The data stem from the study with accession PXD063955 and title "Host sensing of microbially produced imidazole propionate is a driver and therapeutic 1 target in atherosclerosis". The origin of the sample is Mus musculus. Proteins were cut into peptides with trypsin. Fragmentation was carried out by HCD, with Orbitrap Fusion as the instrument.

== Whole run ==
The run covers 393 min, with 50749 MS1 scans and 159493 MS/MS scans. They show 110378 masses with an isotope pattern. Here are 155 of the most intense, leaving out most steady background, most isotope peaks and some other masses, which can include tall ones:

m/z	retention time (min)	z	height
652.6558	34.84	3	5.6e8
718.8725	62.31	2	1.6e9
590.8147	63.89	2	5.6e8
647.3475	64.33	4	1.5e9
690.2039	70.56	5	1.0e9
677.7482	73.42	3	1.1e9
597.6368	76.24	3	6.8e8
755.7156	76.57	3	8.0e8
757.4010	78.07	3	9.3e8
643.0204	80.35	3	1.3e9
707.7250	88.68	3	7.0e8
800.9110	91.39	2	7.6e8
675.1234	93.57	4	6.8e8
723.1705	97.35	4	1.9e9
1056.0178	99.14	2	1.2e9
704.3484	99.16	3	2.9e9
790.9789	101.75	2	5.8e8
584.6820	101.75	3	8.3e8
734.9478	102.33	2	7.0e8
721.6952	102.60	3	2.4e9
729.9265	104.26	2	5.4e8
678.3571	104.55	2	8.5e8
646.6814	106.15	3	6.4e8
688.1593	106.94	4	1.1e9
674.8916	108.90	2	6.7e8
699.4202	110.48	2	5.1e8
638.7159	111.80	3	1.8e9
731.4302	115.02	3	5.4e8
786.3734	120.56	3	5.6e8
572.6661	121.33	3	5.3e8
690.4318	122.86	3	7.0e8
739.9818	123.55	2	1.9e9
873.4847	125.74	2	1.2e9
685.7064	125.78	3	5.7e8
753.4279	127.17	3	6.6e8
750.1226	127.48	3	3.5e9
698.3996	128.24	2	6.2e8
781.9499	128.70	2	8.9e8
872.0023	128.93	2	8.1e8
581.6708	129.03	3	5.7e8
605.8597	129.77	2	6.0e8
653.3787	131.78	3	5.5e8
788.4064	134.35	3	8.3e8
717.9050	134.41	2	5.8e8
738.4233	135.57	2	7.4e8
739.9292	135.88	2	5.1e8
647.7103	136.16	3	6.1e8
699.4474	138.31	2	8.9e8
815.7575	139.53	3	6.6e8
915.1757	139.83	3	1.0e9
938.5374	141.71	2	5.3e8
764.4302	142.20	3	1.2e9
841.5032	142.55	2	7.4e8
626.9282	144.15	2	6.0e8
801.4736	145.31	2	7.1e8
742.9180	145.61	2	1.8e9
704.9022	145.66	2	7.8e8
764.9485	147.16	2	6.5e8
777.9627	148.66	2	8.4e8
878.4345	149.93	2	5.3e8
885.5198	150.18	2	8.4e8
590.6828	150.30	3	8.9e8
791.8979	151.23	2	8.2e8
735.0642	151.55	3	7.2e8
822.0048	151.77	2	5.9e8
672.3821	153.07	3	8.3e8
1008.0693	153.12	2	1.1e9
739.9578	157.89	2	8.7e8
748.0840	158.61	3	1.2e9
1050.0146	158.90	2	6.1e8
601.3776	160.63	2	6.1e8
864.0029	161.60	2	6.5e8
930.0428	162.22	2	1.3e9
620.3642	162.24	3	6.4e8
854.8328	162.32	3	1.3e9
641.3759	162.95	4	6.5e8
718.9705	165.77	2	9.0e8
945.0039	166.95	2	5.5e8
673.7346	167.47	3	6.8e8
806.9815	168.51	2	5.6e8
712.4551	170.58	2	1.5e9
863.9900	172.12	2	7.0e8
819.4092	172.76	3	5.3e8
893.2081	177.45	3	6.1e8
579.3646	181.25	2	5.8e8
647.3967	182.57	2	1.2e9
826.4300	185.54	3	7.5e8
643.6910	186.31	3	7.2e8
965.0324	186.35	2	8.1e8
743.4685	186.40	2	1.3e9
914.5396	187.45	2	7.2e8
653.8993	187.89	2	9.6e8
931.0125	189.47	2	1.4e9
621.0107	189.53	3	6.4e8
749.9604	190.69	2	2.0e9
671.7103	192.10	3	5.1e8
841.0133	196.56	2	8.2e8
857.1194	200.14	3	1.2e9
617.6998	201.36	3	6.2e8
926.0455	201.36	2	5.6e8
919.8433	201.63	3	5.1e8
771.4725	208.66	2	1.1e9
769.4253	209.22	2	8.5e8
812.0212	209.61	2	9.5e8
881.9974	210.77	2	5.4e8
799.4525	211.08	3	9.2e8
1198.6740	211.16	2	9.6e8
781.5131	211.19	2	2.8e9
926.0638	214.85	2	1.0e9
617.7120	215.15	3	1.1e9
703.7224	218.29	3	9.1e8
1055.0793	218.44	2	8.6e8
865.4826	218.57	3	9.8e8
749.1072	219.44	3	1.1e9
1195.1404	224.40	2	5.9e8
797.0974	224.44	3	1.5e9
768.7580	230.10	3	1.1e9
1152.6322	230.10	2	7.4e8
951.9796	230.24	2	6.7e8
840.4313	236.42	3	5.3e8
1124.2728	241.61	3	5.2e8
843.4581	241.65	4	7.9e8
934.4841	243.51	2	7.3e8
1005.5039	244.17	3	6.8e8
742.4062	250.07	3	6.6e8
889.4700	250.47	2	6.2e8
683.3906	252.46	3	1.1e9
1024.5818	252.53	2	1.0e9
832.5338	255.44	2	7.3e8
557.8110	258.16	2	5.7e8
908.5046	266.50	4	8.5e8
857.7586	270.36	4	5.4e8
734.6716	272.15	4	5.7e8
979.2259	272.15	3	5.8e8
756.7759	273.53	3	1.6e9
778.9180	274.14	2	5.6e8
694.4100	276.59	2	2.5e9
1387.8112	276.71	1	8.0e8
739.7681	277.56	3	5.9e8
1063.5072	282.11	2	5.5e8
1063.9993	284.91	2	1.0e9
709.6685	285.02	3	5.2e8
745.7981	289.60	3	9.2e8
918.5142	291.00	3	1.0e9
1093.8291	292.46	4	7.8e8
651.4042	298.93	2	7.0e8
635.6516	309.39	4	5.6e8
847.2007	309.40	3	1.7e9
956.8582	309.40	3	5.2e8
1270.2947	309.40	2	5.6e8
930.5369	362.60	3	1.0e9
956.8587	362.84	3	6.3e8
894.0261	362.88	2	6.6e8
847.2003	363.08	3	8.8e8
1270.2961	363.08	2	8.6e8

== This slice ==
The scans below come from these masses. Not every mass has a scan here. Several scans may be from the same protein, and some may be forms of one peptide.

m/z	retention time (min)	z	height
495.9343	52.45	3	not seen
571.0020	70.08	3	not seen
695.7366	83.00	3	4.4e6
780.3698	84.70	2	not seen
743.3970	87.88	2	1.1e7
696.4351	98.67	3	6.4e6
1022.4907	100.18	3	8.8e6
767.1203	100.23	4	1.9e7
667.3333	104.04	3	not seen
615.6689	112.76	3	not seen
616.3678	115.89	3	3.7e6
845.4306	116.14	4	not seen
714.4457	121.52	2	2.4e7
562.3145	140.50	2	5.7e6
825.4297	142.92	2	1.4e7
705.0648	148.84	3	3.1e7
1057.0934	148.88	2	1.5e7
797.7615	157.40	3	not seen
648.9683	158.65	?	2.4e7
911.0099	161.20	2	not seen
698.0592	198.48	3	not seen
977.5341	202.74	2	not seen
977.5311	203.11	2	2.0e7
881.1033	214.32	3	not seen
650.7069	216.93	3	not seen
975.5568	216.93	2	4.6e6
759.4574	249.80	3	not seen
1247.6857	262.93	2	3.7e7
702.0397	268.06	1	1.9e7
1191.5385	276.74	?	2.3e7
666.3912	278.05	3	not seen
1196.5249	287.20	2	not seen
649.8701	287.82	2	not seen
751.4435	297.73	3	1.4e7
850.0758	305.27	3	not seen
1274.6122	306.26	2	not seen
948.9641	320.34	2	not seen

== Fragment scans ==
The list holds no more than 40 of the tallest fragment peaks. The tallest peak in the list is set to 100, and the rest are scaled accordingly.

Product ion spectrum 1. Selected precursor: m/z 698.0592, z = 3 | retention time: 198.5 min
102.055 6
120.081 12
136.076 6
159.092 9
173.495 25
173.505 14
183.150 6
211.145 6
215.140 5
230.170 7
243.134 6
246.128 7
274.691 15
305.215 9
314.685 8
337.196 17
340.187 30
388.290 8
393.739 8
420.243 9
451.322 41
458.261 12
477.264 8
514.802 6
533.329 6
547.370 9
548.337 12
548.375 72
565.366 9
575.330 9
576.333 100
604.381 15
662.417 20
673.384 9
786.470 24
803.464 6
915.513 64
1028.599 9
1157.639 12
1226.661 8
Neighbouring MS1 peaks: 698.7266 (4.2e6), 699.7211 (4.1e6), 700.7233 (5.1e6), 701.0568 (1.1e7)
Peak annotations: y_1 +K(+304.21) at 451.322; y_2 +P at 548.375; y_2 2+ at 274.691; y_3 +N at 662.417; b_1 +(+304.21)-D at 420.243; b_2 +G at 477.264; b_3 +V at 576.333; b_4 +P at 673.384; b_5 +L at 786.470; b_6 +E at 915.513; b_7 +I at 1028.599; b_8 +E at 1157.639; a_3 at 548.337; int. PL-CO at 183.150; int. PL at 211.145; int. LE-CO at 215.140; int. LE at 243.134; int. PLE at 340.187; E immonium at 102.055; cleaved tag at 305.215
First choice: (+304.21)-DGVPLEIEC(+57.02)INPK(+304.21)
Certainty: secure, 99%
From: Copine-2 (Cpne2, P59108)

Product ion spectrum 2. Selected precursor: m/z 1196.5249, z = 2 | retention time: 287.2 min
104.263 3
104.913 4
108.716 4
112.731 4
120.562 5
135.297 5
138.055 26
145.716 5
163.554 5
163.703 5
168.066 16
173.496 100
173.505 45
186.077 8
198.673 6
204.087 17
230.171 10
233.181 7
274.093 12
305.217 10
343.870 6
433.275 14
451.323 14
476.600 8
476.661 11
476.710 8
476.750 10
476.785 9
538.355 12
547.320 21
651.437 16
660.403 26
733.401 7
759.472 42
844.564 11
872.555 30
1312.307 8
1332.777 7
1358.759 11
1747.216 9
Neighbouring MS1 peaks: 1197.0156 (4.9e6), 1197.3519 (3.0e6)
Peak annotations: no ion series assigned
First choice: not identified
Part of the spectrum fits: (+304.21)-QNIVLPPDDK(+304.21)GELDLPLENLDLSK(+304.21) (3+, m/z 1196.68): y_1 at 451.323; y_2 at 538.355; b_2 at 547.320; y_3 at 651.437; b_3 at 660.403; b_4 at 759.472; b_5 at 872.555; y_9 at 1332.777

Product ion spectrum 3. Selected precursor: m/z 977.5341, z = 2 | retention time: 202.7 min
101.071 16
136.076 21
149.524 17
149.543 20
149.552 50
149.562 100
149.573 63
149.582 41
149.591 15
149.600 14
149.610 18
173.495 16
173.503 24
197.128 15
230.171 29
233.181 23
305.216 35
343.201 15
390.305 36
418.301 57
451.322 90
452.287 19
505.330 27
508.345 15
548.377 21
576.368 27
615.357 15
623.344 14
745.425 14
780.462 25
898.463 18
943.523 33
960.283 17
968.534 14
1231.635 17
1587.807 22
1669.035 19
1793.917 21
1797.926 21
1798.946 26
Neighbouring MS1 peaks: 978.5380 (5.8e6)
Peak annotations: y_1 +K(+304.21) at 451.322; y_5 at 898.463; y_8 +GYL at 1231.635; b_1 +(+304.21)-I at 418.301; b_2 +S at 505.330; b_3 +A at 576.368; b_5 +FG at 780.462; b_6 +Y at 943.523; a_1 at 390.305; a_3 at 548.377; precursor-H2O 2+ at 968.534; Y immonium at 136.076; cleaved tag at 305.216
First choice: (+304.21)-ISAFGYLEC(+57.02)SAK(+304.21)
Certainty: secure, 99%
From: Rho-related GTP-binding protein RhoC (Rhoc, Q62159)

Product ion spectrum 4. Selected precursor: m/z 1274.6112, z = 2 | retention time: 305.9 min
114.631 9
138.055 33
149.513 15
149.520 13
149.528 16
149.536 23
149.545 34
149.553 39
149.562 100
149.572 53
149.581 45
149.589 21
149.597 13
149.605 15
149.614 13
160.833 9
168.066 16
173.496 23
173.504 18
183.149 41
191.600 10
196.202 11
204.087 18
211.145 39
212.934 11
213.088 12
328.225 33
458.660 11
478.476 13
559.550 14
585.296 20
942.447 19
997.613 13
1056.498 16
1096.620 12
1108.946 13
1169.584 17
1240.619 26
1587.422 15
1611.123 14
Peak annotations: y_3 +PIV at 328.225; b_7 at 942.447; b_8 +N at 1056.498; b_9 +L at 1169.584; b_10 +A at 1240.619
First choice: (+304.21)-GGTGDSYNLAIESAC(+57.02)TFGDPIV
Certainty: uncertain, 60%
From: Cathepsin Z (Ctsz, Q9WUU7), if the peptide is right

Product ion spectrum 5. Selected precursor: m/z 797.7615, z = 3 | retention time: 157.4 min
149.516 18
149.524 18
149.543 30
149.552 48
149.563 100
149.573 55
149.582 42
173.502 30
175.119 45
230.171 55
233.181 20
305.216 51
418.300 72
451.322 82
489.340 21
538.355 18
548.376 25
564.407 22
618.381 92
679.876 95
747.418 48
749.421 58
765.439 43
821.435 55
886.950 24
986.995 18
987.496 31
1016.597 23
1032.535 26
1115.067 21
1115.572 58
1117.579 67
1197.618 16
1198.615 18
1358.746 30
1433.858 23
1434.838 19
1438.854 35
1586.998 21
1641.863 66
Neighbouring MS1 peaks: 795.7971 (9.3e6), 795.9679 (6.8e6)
Peak annotations: no ion series assigned
First choice: no confident match

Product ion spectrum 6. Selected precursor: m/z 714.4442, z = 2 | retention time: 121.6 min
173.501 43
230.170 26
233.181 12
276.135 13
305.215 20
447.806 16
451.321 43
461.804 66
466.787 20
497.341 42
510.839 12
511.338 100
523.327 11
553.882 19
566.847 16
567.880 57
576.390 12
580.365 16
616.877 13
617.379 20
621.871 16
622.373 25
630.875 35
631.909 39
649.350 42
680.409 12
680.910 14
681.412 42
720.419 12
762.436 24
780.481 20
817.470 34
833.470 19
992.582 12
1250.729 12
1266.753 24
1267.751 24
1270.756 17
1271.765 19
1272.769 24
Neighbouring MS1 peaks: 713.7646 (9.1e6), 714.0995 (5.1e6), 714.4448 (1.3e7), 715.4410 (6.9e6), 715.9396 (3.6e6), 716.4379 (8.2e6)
Peak annotations: y_1 +K(+304.21) at 451.321; b_2 +(+304.21)-AF at 523.327; cleaved tag at 305.215
First choice: (+304.21)-AFVNIQK(+304.21)
Certainty: uncertain, 50%
Could also be: (+304.21)-ALGTSLEK(+304.21) picked at isotope +1 - outside chance, 15%
Another sequence also explains some of the peaks.
From: Ribosomal biogenesis factor (Rbis, Q0VG62), if the peptide is right

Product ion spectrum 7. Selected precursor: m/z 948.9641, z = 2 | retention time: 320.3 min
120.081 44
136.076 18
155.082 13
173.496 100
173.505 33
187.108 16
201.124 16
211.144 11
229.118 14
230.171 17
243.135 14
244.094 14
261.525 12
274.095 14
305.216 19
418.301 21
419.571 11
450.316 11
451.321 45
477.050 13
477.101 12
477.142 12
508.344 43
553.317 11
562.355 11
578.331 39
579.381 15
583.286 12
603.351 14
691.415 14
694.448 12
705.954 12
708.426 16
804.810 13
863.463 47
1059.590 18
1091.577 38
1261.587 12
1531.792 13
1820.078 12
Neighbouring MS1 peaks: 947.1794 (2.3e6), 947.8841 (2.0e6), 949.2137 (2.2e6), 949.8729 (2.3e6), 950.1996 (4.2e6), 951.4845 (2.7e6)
Peak annotations: no ion series assigned
First choice: none found

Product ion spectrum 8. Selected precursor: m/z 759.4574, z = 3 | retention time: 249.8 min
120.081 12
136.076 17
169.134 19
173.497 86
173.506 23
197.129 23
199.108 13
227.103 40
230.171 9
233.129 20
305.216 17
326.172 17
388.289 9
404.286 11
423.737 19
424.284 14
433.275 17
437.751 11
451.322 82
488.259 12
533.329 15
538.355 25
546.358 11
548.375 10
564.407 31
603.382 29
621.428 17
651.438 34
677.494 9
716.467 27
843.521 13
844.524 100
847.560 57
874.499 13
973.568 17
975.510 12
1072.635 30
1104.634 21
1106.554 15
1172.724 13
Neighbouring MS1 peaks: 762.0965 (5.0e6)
Peak annotations: y_1 +K(+304.21) at 451.322; y_2 +S at 538.355; y_3 +L at 651.438; y_5 +PV at 847.560; y_5 2+ at 424.284; y_8 +PEV at 1172.724; b_1 +(+304.21)-Q at 433.275; b_2 +L at 546.358; b_3 +G at 603.382; b_4 +L at 716.467; b_5 +Q at 844.524; b_7 +PY at 1104.634; int. VP-CO at 169.134; int. VP at 197.129; int. PE-CO at 199.108; int. PE at 227.103; int. PEV at 326.172; Y immonium at 136.076; cleaved tag at 305.216
First choice: (+304.21)-QLGLQPYPEVPVLSK(+304.21)
Certainty: secure, 99%
From: Receptor-interacting serine/threonine-protein kinase 2 (Ripk2, P58801)

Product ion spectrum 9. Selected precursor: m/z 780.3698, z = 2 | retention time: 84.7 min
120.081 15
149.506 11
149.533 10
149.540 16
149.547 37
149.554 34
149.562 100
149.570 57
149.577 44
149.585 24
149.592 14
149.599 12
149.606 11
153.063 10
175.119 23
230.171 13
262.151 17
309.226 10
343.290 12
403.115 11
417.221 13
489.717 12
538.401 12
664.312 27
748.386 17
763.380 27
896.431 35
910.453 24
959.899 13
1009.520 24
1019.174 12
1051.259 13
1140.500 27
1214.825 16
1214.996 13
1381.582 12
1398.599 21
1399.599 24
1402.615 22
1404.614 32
Peak annotations: y_1 +R at 175.119; y_2 +S at 262.151; y_7 at 896.431; y_9 +ED at 1140.500; b_3 +(+304.21)-DED at 664.312; b_4 +V at 763.380; b_5 +F at 910.453; b_6 +V at 1009.520; F immonium at 120.081
First choice: (+304.21)-DEDVFVC(+57.02)ESR
Certainty: secure, 99%
From: Protein polybromo-1 (Pbrm1, Q8BSQ9)

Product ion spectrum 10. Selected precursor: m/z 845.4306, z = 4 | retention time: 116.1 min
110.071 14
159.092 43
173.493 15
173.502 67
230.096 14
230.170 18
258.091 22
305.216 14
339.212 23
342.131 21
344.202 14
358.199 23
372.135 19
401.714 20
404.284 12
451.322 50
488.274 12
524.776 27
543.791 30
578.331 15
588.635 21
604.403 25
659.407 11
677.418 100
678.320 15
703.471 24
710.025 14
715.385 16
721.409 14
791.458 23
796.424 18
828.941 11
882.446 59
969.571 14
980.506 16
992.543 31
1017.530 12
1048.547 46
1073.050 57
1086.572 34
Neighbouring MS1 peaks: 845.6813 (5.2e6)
Peak annotations: y_1 +K(+304.21) at 451.322; y_3 +PE at 677.418; y_3 2+ at 339.212; y_4 +N at 791.458; y_6 +PC(+57.02) at 1048.547; y_6 2+ at 524.776; b_2 +(+304.21)-C(+57.02)L at 578.331; b_3 +H at 715.385; b_3 2+ at 358.199; b_4 2+ +S at 401.714; b_7 +VGQ at 1086.572; b_7 2+ at 543.791; b_12 2+ at 796.424; b_14 2+ +GD at 882.446; b_14 3+ at 588.635; b_16 2+ +PV at 980.506; b_18 2+ +GQ at 1073.050; y_3-H2O at 659.407; int. PC(+57.02)-CO at 230.096; int. PC(+57.02) at 258.091; int. PC(+57.02)N at 372.135; H immonium at 110.071; W immonium at 159.092; cleaved tag at 305.216
First choice: (+304.21)-C(+57.02)LHSVGQPLTGHGDPVGQWPC(+57.02)NPEK(+304.21)
Certainty: secure, 99%
From: Phosphoenolpyruvate carboxykinase [GTP], mitochondrial (Pck2, Q8BH04)

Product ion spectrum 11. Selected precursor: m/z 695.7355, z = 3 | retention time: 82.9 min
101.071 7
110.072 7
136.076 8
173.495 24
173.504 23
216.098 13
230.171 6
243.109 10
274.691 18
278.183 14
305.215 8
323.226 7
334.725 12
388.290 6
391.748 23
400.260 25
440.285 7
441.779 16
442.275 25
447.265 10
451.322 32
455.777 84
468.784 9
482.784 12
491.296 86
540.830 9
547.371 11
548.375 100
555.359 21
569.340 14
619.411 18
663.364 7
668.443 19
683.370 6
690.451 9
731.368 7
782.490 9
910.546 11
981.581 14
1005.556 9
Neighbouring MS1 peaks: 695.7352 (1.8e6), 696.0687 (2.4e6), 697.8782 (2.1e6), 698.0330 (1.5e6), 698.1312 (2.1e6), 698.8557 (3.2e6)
Peak annotations: y_1 +K(+304.21) at 451.322; y_2 +P at 548.375; y_2 2+ at 274.691; y_3 +A at 619.411; y_4 +A at 690.451; y_7 +GEE at 1005.556; b_1 +(+304.21)-H at 442.275; b_2 +L at 555.359; b_2 2+ at 278.183; b_3 +L at 668.443; b_3 2+ at 334.725; b_4 +N at 782.490; b_4 2+ at 391.748; b_5 +Q at 910.546; b_5 2+ at 455.777; b_6 +A at 981.581; b_6 2+ at 491.296; b_7 2+ +V at 540.830; b_8 2+ +G at 569.340; b_5-NH3 2+ at 447.265; b_6-NH3 2+ at 482.784; int. NQ at 243.109; Q immonium at 101.071; H immonium at 110.072; cleaved tag at 305.215
First choice: (+304.21)-HLLNQAVGEEAAPK(+304.21)
Certainty: secure, 99%
From: Nuclear speckle splicing regulatory protein 1 (Nsrp1, Q5NCR9)

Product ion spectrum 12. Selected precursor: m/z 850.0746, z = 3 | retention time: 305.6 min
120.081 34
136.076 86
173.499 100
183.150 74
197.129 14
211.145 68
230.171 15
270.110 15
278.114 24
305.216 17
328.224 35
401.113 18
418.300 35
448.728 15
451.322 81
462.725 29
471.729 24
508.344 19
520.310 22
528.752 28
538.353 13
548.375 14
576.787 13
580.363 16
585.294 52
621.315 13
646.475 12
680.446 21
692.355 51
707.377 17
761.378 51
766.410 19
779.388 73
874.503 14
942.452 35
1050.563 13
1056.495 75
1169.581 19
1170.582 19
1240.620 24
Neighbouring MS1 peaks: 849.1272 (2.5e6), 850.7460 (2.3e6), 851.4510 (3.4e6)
Peak annotations: y_3 +PIV at 328.224; b_3 +(+304.21)-GGT at 520.310; b_5 +GD at 692.355; b_6 +S at 779.388; b_7 +Y at 942.452; b_8 +N at 1056.495; b_9 +L at 1169.581; b_10 +A at 1240.620; b_6-H2O at 761.378; int. GDP at 270.110; F immonium at 120.081; Y immonium at 136.076; cleaved tag at 305.216; b_9 13C at 1170.582
First choice: (+304.21)-GGTGDSYNLAIESAC(+57.02)TFGDPIV
Certainty: probable, 90%
From: Cathepsin Z (Ctsz, Q9WUU7)

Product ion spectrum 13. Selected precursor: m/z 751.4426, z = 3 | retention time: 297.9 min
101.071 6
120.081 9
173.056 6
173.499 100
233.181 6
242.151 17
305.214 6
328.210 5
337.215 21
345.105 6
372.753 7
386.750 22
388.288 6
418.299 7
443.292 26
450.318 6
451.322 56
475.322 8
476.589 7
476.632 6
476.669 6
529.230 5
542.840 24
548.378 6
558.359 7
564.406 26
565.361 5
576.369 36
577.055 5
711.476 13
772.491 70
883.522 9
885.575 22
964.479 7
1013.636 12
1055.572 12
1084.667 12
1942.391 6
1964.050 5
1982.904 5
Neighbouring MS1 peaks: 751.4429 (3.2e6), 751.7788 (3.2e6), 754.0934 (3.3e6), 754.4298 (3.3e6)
Peak annotations: y_1 +K(+304.21) at 451.322; y_2 +I at 564.406; y_3 +F at 711.476; y_5 +GD at 883.522; y_7 +GD at 1055.572; b_1 +(+304.21)-L at 418.299; b_2 +G at 475.322; b_3 +T at 576.369; b_5 +PV at 772.491; b_6 +L at 885.575; b_7 +Q at 1013.636; b_8 +A at 1084.667; b_3-H2O at 558.359; a_3 at 548.378; int. GD at 173.056; int. LQ at 242.151; int. GDGD at 345.105; Q immonium at 101.071; F immonium at 120.081; cleaved tag at 305.214
First choice: (+304.21)-LGTPVLQALGDGDFIK(+304.21)
Certainty: secure, 99%
From: Phosphoenolpyruvate carboxykinase [GTP], mitochondrial (Pck2, Q8BH04)

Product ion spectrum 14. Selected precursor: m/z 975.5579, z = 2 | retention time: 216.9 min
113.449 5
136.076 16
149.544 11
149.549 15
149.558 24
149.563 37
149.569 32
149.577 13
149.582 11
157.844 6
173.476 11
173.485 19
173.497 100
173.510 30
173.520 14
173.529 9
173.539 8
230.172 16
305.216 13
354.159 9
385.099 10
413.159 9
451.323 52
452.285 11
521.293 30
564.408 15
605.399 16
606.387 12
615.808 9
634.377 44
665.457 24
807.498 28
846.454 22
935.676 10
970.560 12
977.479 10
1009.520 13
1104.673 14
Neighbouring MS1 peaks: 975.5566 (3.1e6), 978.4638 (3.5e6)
Peak annotations: y_1 +K(+304.21) at 451.323; y_2 +I at 564.408; y_3 +T at 665.457; y_6 +YYL at 1104.673; b_2 +(+304.21)-SE at 521.293; b_3 +L at 634.377; b_5 +PD at 846.454; b_6 +Y at 1009.520; a_3 at 606.387; Y immonium at 136.076; cleaved tag at 305.216
First choice: (+304.21)-SELPDYYLTIK(+304.21)
Certainty: secure, 99%
From: Protein polybromo-1 (Pbrm1, Q8BSQ9)

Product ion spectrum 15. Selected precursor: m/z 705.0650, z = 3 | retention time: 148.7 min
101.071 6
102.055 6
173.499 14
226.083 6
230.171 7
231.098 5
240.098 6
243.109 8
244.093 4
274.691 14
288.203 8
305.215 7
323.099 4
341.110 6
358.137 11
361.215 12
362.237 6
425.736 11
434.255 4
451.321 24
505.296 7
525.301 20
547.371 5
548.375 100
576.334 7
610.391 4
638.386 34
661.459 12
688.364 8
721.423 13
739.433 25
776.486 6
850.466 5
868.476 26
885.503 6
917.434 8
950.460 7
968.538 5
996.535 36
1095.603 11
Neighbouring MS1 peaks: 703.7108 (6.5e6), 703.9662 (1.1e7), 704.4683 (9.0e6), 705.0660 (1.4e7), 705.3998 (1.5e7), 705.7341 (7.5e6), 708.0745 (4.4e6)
Peak annotations: y_1 +K(+304.21) at 451.321; y_2 +P at 548.375; y_2 2+ at 274.691; y_3 +L at 661.459; y_4 +D at 776.486; b_1 +(+304.21)-G at 362.237; b_2 +Y at 525.301; b_3 +L at 638.386; b_4 +T at 739.433; b_5 +E at 868.476; b_6 +Q at 996.535; b_7 +V at 1095.603; b_4-H2O at 721.423; b_5-H2O at 850.466; a_3 at 610.391; a_6 at 968.538; int. TE at 231.098; int. NQ at 243.109; int. QD at 244.093; int. NQD at 358.137; Q immonium at 101.071; E immonium at 102.055; cleaved tag at 305.215
First choice: (+304.21)-GYLTEQVNQDLPK(+304.21)
Certainty: secure, 99%
From: Phosphoenolpyruvate carboxykinase [GTP], mitochondrial (Pck2, Q8BH04)

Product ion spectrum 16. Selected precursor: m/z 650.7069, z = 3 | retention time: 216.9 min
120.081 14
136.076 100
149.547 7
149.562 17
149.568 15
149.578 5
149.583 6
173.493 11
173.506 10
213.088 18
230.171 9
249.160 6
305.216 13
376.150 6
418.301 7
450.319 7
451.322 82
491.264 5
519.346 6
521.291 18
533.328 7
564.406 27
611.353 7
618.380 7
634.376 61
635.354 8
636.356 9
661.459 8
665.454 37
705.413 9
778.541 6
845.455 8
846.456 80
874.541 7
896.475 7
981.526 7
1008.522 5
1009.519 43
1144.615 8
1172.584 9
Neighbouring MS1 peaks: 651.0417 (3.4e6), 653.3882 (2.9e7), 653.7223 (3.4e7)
Same neutral mass as scan 14, at another charge and at about the same time. Shared peaks include scan 14's b_2, b_3, b_5, b_6, y_1, y_2 and y_3.
Peak annotations: y_1 +K(+304.21) at 451.322; y_2 +I at 564.406; y_3 +T at 665.454; y_4 +L at 778.541; b_2 +(+304.21)-SE at 521.291; b_3 +L at 634.376; b_5 +PD at 846.456; b_6 +Y at 1009.519; b_7 +Y at 1172.584; a_6 at 981.526; int. PD at 213.088; int. PDY at 376.150; Y immonium at 136.076; cleaved tag at 305.216
First choice: (+304.21)-SELPDYYLTIK(+304.21)
Certainty: secure, 99%
From: Protein polybromo-1 (Pbrm1, Q8BSQ9)

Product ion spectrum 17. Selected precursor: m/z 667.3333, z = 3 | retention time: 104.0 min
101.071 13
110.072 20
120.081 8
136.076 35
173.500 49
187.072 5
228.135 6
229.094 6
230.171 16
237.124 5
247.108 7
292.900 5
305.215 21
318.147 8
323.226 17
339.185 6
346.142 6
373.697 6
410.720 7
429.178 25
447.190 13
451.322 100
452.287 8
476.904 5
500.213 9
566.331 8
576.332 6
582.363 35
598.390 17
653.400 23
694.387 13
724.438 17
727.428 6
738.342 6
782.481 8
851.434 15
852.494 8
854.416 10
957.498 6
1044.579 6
Peak annotations: y_1 +K(+304.21) at 451.322; y_2 +F at 598.390; y_3 +E at 727.428; b_1 +(+304.21)-F at 452.287; b_2 +N at 566.331; b_3 +Q at 694.387; b_4 +C(+57.02) at 854.416; Q immonium at 101.071; F immonium at 120.081; cleaved tag at 305.215
First choice: (+304.21)-FNQC(+57.02)GTC(+57.02)TEFK(+304.21)
Certainty: secure, 99%
From: Cathepsin Z (Ctsz, Q9WUU7)

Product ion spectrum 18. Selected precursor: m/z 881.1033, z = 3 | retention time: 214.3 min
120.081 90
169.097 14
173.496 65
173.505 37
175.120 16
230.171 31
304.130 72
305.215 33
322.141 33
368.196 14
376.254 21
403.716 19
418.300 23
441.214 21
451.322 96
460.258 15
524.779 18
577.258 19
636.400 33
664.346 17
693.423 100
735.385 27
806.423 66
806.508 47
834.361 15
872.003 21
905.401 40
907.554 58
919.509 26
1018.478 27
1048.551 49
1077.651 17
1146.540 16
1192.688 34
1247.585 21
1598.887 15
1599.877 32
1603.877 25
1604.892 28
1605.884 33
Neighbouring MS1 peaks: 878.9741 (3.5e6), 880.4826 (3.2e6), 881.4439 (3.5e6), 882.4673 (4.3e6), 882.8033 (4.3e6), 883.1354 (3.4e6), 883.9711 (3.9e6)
Peak annotations: y_1 +R at 175.120; y_5 at 577.258; y_7 +EQ at 834.361; y_8 +A at 905.401; y_9 +L at 1018.478; y_10 +Q at 1146.540; y_11 +T at 1247.585; b_3 +(+304.21)-ETE at 664.346; b_4 +A at 735.385; b_5 +A at 806.423; b_6 +L at 919.509; b_7 +E at 1048.551; F immonium at 120.081; cleaved tag at 305.215
First choice: (+304.21)-ETEAALEFAQTQLAEQGEESR
Certainty: secure, 99%
From: Glucose-induced degradation protein 8 homolog (Gid8, Q9D7M1)

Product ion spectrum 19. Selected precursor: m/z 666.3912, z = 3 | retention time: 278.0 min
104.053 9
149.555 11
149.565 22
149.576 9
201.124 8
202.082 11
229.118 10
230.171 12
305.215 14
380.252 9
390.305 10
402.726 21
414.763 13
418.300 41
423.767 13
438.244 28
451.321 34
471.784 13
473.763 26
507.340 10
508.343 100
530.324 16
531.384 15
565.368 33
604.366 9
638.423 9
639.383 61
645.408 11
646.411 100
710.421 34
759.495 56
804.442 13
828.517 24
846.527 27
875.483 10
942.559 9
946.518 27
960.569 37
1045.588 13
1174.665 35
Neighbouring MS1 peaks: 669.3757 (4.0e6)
Peak annotations: y_1 +K(+304.21) at 451.321; y_2 +G at 508.343; y_3 +M at 639.383; y_4 +A at 710.421; b_1 +(+304.21)-I at 418.300; b_2 +L at 531.384; b_3 +D at 646.411; b_4 +I at 759.495; b_5 +S at 846.527; b_6 +N at 960.569; b_8 +VD at 1174.665; b_5-H2O at 828.517; b_6-H2O at 942.559; a_1 at 390.305; int. IS at 201.124; int. SN at 202.082; int. LD at 229.118; M immonium at 104.053; cleaved tag at 305.215
First choice: (+304.21)-ILDISNVDLAMGK(+304.21)
Certainty: secure, 99%
From: Mitochondrial import inner membrane translocase subunit TIM44 (Timm44, O35857)

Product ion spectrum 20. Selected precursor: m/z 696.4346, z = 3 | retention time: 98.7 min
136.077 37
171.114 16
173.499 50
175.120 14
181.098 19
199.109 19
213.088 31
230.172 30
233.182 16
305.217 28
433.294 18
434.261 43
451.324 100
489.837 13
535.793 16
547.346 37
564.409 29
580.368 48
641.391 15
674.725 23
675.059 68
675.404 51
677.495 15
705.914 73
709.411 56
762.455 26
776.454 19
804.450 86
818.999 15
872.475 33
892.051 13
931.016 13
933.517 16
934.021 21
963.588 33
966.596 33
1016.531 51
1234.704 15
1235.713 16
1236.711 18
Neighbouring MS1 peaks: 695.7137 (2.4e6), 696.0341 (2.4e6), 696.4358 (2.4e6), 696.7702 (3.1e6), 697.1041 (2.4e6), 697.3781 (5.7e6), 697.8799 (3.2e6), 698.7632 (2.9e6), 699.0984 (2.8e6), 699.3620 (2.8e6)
Peak annotations: y_1 +K(+304.21) at 451.324; y_2 +I at 564.409; y_3 +I at 677.495; b_3 2+ +(+304.21)-K(+304.21)GA at 433.294; b_4 2+ +I at 489.837; b_7 2+ +SSE at 641.391; b_8 2+ +E at 705.914; b_9 2+ +I at 762.455; b_10 2+ +I at 818.999; cleaved tag at 305.217
First choice: (+304.21)-K(+304.21)GAISSEEIIK(+304.21)
Certainty: secure, 98%
From: Mediator of RNA polymerase II transcription subunit 4 (Med4, Q9CQA5)

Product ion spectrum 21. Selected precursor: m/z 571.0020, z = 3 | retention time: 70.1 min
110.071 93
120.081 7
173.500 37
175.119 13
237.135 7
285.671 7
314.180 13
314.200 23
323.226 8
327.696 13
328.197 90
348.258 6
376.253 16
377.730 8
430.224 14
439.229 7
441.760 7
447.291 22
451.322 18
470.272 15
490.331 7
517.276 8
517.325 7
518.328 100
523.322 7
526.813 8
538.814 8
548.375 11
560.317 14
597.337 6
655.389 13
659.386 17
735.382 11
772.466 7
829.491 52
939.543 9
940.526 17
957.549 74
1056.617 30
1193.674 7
Peak annotations: y_1 +R at 175.119; y_5 at 560.317; y_6 +V at 659.386; y_7 +L at 772.466; y_8 +G at 829.491; y_9 +Q at 957.549; y_10 +V at 1056.617; y_11 +H at 1193.674; y_11 2+ at 597.337; b_1 +(+304.21)-A at 376.253; b_2 +A at 447.291; b_3 +A at 518.328; b_4 +H at 655.389; b_4 2+ at 328.197; b_5 2+ +V at 377.730; b_6 2+ +Q at 441.760; b_7 +G at 939.543; b_7 2+ at 470.272; b_8 2+ +L at 526.813; y_9-NH3 at 940.526; a_1 at 348.258; a_3 at 490.331; int. HV at 237.135; H immonium at 110.071
First choice: (+304.21)-AAAHVQGLVQVASR
Certainty: secure, 99%
From: Acyl-CoA-binding domain-containing protein 6 (Acbd6, Q9D061)

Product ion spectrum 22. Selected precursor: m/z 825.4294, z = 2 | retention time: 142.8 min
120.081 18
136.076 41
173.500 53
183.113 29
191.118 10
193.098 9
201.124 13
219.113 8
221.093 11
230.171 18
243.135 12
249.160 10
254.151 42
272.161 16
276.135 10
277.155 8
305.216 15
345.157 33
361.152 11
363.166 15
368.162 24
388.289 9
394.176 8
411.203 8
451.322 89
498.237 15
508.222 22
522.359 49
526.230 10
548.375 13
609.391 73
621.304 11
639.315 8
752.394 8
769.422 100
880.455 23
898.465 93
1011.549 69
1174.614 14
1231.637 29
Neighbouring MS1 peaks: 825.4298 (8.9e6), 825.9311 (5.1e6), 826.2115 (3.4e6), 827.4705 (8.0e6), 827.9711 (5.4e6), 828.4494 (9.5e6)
Relative to scan 3, the neutral mass is about 304.21 Da lighter. Recurring here: scan 3's y_1, y_5 and y_8. Moved by the same mass: scan 3's b_2 to 201.124, b_3 to 272.161, b_6 to 639.315.
Peak annotations: y_1 +K(+304.21) at 451.322; y_2 +A at 522.359; y_3 +S at 609.391; y_4 +C(+57.02) at 769.422; y_5 +E at 898.465; y_6 +L at 1011.549; y_7 +Y at 1174.614; y_8 +G at 1231.637; b_2 +IS at 201.124; b_3 +A at 272.161; b_6 +FGY at 639.315; b_7 +L at 752.394; y_5-H2O at 880.455; b_2-H2O at 183.113; b_3-H2O at 254.151; b_6-H2O at 621.304; int. AF-CO at 191.118; int. GY-CO at 193.098; int. AF at 219.113; int. GY at 221.093; int. LE at 243.135; int. YL-CO at 249.160; int. AFG at 276.135; int. YL at 277.155; int. SAFG at 363.166; int. FGY at 368.162; F immonium at 120.081; Y immonium at 136.076; cleaved tag at 305.216
First choice: ISAFGYLEC(+57.02)SAK(+304.21)
Certainty: secure, 99%
From: Rho-related GTP-binding protein RhoC (Rhoc, Q62159)

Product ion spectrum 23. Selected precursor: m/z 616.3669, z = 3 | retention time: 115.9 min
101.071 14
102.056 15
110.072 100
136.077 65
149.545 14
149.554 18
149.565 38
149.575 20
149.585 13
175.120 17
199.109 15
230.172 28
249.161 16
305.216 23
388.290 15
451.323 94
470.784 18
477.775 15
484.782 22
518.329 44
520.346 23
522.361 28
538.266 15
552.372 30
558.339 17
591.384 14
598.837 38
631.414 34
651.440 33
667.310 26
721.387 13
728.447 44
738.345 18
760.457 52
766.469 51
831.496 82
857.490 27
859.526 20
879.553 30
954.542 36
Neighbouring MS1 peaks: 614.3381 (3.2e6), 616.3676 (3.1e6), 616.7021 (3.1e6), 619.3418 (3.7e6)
Peak annotations: y_1 +K(+304.21) at 451.323; y_2 +T at 552.372; y_3 +V at 651.440; y_4 +D at 766.469; y_5 +L at 879.553; b_3 +(+304.21)-AAA at 518.329; b_4 +L at 631.414; b_5 +E at 760.457; b_6 +A at 831.496; b_7 2+ +H at 484.782; b_9 2+ +LD at 598.837; E immonium at 102.056; H immonium at 110.072; cleaved tag at 305.216
First choice: (+304.21)-AAALEAHLDVTK(+304.21)
Certainty: secure, 99%
From: Nuclear speckle splicing regulatory protein 1 (Nsrp1, Q5NCR9)

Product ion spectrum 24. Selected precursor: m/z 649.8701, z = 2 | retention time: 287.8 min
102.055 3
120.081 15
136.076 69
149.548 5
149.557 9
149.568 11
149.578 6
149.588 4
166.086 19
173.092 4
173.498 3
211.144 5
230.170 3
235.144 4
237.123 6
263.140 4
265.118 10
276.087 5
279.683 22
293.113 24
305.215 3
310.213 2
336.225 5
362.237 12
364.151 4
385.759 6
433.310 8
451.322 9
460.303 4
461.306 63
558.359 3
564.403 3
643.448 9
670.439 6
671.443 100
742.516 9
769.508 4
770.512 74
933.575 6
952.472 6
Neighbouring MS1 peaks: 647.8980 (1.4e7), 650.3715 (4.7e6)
Peak annotations: y_1 +F at 166.086; y_2 +A at 237.123; b_1 +(+304.21)-G at 362.237; b_2 +V at 461.306; b_3 +P at 558.359; b_4 +L at 671.443; b_5 +V at 770.512; b_6 +Y at 933.575; a_2 at 433.310; a_4 at 643.448; a_5 at 742.516; int. PL at 211.144; int. VY-CO at 235.144; int. VY at 263.140; int. YE-CO at 265.118; int. YE at 293.113; int. VPL at 310.213; int. YEA at 364.151; E immonium at 102.055; F immonium at 120.081; Y immonium at 136.076; cleaved tag at 305.215
First choice: (+304.21)-GVPLVYEAF
Certainty: secure, 99%
From: Phosphoenolpyruvate carboxykinase [GTP], mitochondrial (Pck2, Q8BH04)

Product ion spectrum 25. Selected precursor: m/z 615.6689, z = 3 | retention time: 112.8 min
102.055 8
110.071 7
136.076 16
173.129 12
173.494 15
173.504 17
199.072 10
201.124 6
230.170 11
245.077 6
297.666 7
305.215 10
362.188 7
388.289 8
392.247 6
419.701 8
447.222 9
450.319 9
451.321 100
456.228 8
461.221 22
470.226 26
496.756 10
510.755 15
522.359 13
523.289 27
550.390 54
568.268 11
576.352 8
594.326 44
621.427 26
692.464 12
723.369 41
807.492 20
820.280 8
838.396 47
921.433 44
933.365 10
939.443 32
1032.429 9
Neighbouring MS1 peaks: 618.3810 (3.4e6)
Peak annotations: y_1 +K(+304.21) at 451.321; y_2 +V at 550.390; y_3 +A at 621.427; y_4 +A at 692.464; y_5 +D at 807.492; b_1 +(+304.21)-S at 392.247; b_2 +M at 523.289; b_3 +A at 594.326; b_4 +E at 723.369; b_5 +D at 838.396; b_6 +T at 939.443; b_6-H2O at 921.433; int. TV-CO at 173.129; int. TV at 201.124; int. ED at 245.077; E immonium at 102.055; cleaved tag at 305.215
First choice: (+304.21)-SMAEDTVDAAVK(+304.21)
Certainty: secure, 99%
From: Glycerol-3-phosphate dehydrogenase, mitochondrial (Gpd2, Q64521)

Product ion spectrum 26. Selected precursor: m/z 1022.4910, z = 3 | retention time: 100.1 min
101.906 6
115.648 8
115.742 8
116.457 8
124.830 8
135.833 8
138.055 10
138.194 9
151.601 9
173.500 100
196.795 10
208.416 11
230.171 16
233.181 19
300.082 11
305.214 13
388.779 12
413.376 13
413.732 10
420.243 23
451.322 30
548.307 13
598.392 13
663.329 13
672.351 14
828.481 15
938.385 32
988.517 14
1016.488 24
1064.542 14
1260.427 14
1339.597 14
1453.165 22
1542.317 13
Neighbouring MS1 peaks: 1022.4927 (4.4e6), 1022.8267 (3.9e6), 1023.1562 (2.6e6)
Peak annotations: y_1 +K(+304.21) at 451.322; y_2 +F at 598.392; y_4 +TE at 828.481; y_5 +C(+57.02) at 988.517; y_12 2+ at 1064.542; b_1 +(+304.21)-D at 420.243; b_2 +Q at 548.307; b_3 +D at 663.329; b_5 +C(+57.02)D at 938.385; precursor-H2O 3+ at 1016.488; cleaved tag at 305.214
First choice: (+304.21)-DQDC(+57.02)DK(+304.21)FNQC(+57.02)GTC(+57.02)TEFK(+304.21)
Certainty: secure, 99%
From: Cathepsin Z (Ctsz, Q9WUU7)

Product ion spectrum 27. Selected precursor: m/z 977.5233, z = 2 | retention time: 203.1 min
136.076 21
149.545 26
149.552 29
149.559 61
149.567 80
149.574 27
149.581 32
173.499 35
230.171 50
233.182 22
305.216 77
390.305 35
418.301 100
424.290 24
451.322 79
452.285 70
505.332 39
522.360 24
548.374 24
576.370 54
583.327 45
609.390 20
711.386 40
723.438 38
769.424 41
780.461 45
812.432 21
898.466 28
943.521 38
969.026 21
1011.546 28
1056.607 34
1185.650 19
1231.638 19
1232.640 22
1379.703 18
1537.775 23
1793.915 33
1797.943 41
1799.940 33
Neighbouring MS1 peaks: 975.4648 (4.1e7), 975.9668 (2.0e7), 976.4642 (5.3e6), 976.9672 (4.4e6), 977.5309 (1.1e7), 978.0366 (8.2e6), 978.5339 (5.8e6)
Same precursor as scan 3 and at about the same time. The peaks in common include that scan's b_1, b_2, b_3, b_5, b_6, y_1, y_5 and y_8.
Peak annotations: y_1 +K(+304.21) at 451.322; y_2 +A at 522.360; y_3 +S at 609.390; y_4 +C(+57.02) at 769.424; y_5 +E at 898.466; y_6 +L at 1011.546; y_8 +GY at 1231.638; b_1 +(+304.21)-I at 418.301; b_2 +S at 505.332; b_3 +A at 576.370; b_4 +F at 723.438; b_5 +G at 780.461; b_6 +Y at 943.521; b_7 +L at 1056.607; b_8 +E at 1185.650; a_1 at 390.305; a_3 at 548.374; precursor-NH3 2+ at 969.026; Y immonium at 136.076; cleaved tag at 305.216; y_8 13C at 1232.640
First choice: (+304.21)-ISAFGYLEC(+57.02)SAK(+304.21)
Certainty: probable, 90%
From: Rho-related GTP-binding protein RhoC (Rhoc, Q62159)

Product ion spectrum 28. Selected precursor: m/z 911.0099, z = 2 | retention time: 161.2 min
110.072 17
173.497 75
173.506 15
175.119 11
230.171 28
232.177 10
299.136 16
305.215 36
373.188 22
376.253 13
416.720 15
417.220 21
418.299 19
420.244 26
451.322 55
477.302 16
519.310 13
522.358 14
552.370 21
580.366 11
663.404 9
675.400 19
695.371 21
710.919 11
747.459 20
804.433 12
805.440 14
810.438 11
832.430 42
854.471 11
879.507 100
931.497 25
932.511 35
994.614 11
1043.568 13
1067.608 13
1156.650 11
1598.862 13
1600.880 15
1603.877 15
Peak annotations: no ion series assigned
First choice: no confident match

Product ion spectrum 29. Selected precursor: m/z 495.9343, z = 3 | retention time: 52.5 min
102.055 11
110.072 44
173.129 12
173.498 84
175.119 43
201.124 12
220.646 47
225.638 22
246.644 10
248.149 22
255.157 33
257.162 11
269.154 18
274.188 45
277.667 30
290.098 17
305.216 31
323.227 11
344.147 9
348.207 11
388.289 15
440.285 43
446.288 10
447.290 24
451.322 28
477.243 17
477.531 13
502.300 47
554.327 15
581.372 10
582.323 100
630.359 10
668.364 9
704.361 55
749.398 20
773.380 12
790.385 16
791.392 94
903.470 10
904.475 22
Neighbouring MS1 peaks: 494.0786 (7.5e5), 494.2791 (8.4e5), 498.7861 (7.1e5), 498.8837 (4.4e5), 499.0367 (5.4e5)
Peak annotations: y_1 +R at 175.119; y_2 +V at 274.188; y_4 +VE at 502.300; y_6 +SD at 704.361; y_7 +S at 791.392; y_8 +L at 904.475; b_2 +(+304.21)-NY at 582.323; y_2-NH3 at 257.162; y_7-H2O at 773.380; a_2 at 554.327; int. LS-CO at 173.129; int. LS at 201.124; int. SSD at 290.098; int. DVE at 344.147; E immonium at 102.055; cleaved tag at 305.216
First choice: (+304.21)-NYLSSDVEVR
Certainty: secure, 99%
From: Glycerol-3-phosphate dehydrogenase, mitochondrial (Gpd2, Q64521)

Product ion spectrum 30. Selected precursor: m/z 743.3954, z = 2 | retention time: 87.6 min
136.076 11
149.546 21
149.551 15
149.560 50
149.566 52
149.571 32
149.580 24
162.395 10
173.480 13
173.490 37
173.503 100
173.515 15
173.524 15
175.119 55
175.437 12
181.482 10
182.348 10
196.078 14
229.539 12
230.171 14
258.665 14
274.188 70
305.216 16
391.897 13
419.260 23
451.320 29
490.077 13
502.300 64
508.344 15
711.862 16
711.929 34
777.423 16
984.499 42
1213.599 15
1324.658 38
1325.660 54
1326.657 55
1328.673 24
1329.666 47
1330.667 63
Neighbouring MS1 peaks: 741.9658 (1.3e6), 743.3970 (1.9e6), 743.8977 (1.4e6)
The same neutral mass as scan 29, at another charge, but 35 min later. Recurring here: scan 29's y_1, y_2 and y_4.
Peak annotations: y_1 +R at 175.119; y_2 +V at 274.188; y_4 +VE at 502.300; b_1 +(+304.21)-N at 419.260; b_6 at 984.499; Y immonium at 136.076; cleaved tag at 305.216
First choice: (+304.21)-NYLSSDVEVR
Certainty: probable, 90%
From: Glycerol-3-phosphate dehydrogenase, mitochondrial (Gpd2, Q64521)

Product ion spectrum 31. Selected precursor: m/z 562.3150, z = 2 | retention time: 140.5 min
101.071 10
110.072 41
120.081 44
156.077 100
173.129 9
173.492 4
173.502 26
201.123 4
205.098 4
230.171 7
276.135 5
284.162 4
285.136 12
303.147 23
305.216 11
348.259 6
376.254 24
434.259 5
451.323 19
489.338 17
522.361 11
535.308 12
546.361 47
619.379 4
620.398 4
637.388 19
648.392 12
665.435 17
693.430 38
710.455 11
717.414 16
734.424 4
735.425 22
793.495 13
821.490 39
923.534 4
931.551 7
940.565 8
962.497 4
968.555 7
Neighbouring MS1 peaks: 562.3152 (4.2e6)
Peak annotations: y_1 +H at 156.077; y_2 +F at 303.147; b_1 +(+304.21)-A at 376.254; b_2 +L at 489.338; b_3 +G at 546.361; b_4 +F at 693.430; b_5 +Q at 821.490; b_6 +F at 968.555; y_2-H2O at 285.136; a_1 at 348.259; a_4 at 665.435; a_5 at 793.495; a_6 at 940.565; int. GF at 205.098; int. FQ at 276.135; Q immonium at 101.071; H immonium at 110.072; F immonium at 120.081; cleaved tag at 305.216
First choice: (+304.21)-ALGFQFH
Certainty: secure, 98%
From: Mitochondrial import inner membrane translocase subunit TIM44 (Timm44, O35857)

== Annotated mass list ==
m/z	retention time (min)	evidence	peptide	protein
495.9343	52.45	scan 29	(+304.21)-NYLSSDVEVR	Gpd2
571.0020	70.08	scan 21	(+304.21)-AAAHVQGLVQVASR	Acbd6
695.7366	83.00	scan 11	(+304.21)-HLLNQAVGEEAAPK(+304.21)	Nsrp1
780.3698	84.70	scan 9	(+304.21)-DEDVFVC(+57.02)ESR	Pbrm1
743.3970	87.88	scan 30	(+304.21)-NYLSSDVEVR	Gpd2
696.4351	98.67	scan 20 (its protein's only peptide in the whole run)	(+304.21)-K(+304.21)GAISSEEIIK(+304.21)	Med4 (rests on one peptide)
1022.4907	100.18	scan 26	(+304.21)-DQDC(+57.02)DK(+304.21)FNQC(+57.02)GTC(+57.02)TEFK(+304.21)	Ctsz
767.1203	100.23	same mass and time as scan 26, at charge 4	(+304.21)-DQDC(+57.02)DK(+304.21)FNQC(+57.02)GTC(+57.02)TEFK(+304.21)	Ctsz
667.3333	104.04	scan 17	(+304.21)-FNQC(+57.02)GTC(+57.02)TEFK(+304.21)	Ctsz
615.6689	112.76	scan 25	(+304.21)-SMAEDTVDAAVK(+304.21)	Gpd2
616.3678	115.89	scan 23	(+304.21)-AAALEAHLDVTK(+304.21)	Nsrp1
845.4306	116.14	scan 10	(+304.21)-C(+57.02)LHSVGQPLTGHGDPVGQWPC(+57.02)NPEK(+304.21)	Pck2
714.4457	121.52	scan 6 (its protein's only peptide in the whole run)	(+304.21)-AFVNIQK(+304.21) (only a guess)	Rbis, if the peptide is right (rests on one peptide)
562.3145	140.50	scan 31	(+304.21)-ALGFQFH	Timm44
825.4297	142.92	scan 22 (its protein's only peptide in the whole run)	ISAFGYLEC(+57.02)SAK(+304.21)	Rhoc (rests on one peptide)
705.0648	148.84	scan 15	(+304.21)-GYLTEQVNQDLPK(+304.21)	Pck2
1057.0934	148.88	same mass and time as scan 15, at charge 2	(+304.21)-GYLTEQVNQDLPK(+304.21)	Pck2
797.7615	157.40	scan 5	unknown	-
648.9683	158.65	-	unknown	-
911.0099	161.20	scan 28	unknown	-
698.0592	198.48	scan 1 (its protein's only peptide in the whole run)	(+304.21)-DGVPLEIEC(+57.02)INPK(+304.21)	Cpne2 (rests on one peptide)
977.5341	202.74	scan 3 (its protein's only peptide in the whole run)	(+304.21)-ISAFGYLEC(+57.02)SAK(+304.21)	Rhoc (rests on one peptide)
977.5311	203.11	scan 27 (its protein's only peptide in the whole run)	(+304.21)-ISAFGYLEC(+57.02)SAK(+304.21)	Rhoc (rests on one peptide)
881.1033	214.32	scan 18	(+304.21)-ETEAALEFAQTQLAEQGEESR	Gid8
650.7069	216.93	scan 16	(+304.21)-SELPDYYLTIK(+304.21)	Pbrm1
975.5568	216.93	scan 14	(+304.21)-SELPDYYLTIK(+304.21)	Pbrm1
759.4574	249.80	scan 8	(+304.21)-QLGLQPYPEVPVLSK(+304.21)	Ripk2
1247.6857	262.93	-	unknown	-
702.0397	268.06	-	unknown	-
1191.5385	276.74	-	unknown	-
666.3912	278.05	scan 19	(+304.21)-ILDISNVDLAMGK(+304.21)	Timm44
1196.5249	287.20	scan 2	unknown	-
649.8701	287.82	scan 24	(+304.21)-GVPLVYEAF	Pck2
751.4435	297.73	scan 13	(+304.21)-LGTPVLQALGDGDFIK(+304.21)	Pck2
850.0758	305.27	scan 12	(+304.21)-GGTGDSYNLAIESAC(+57.02)TFGDPIV	Ctsz
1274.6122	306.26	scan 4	(+304.21)-GGTGDSYNLAIESAC(+57.02)TFGDPIV (uncertain)	Ctsz, if the peptide is right
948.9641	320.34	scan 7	unknown	-

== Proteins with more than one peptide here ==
- Scans 9, 14 and 16: 2 peptides of Protein polybromo-1 (Pbrm1, Q8BSQ9). These scans cover residues 691-701 and 1053-1062 of its 1634 residues.
- Scans 10, 13, 15 and 24: 4 peptides of Phosphoenolpyruvate carboxykinase [GTP], mitochondrial (Pck2, Q8BH04). These scans cover residues 194-234, 458-466 and 612-624 of its 640 residues.
- Scans 11 and 23: 2 peptides of Nuclear speckle splicing regulatory protein 1 (Nsrp1, Q5NCR9). These scans cover residues 164-175 and 185-198 of its 542 residues.
- Scans 12, 17 and 26: 3 peptides of Cathepsin Z (Ctsz, Q9WUU7). These scans cover residues 163-179 and 285-306 of its 306 residues. Scan 4 may belong here too.
- Scans 19 and 31: 2 peptides of Mitochondrial import inner membrane translocase subunit TIM44 (Timm44, O35857). These scans cover residues 360-366 and 369-381 of its 452 residues.
- Scans 25, 29 and 30: 2 peptides of Glycerol-3-phosphate dehydrogenase, mitochondrial (Gpd2, Q64521). These scans cover residues 381-390 and 442-453 of its 727 residues.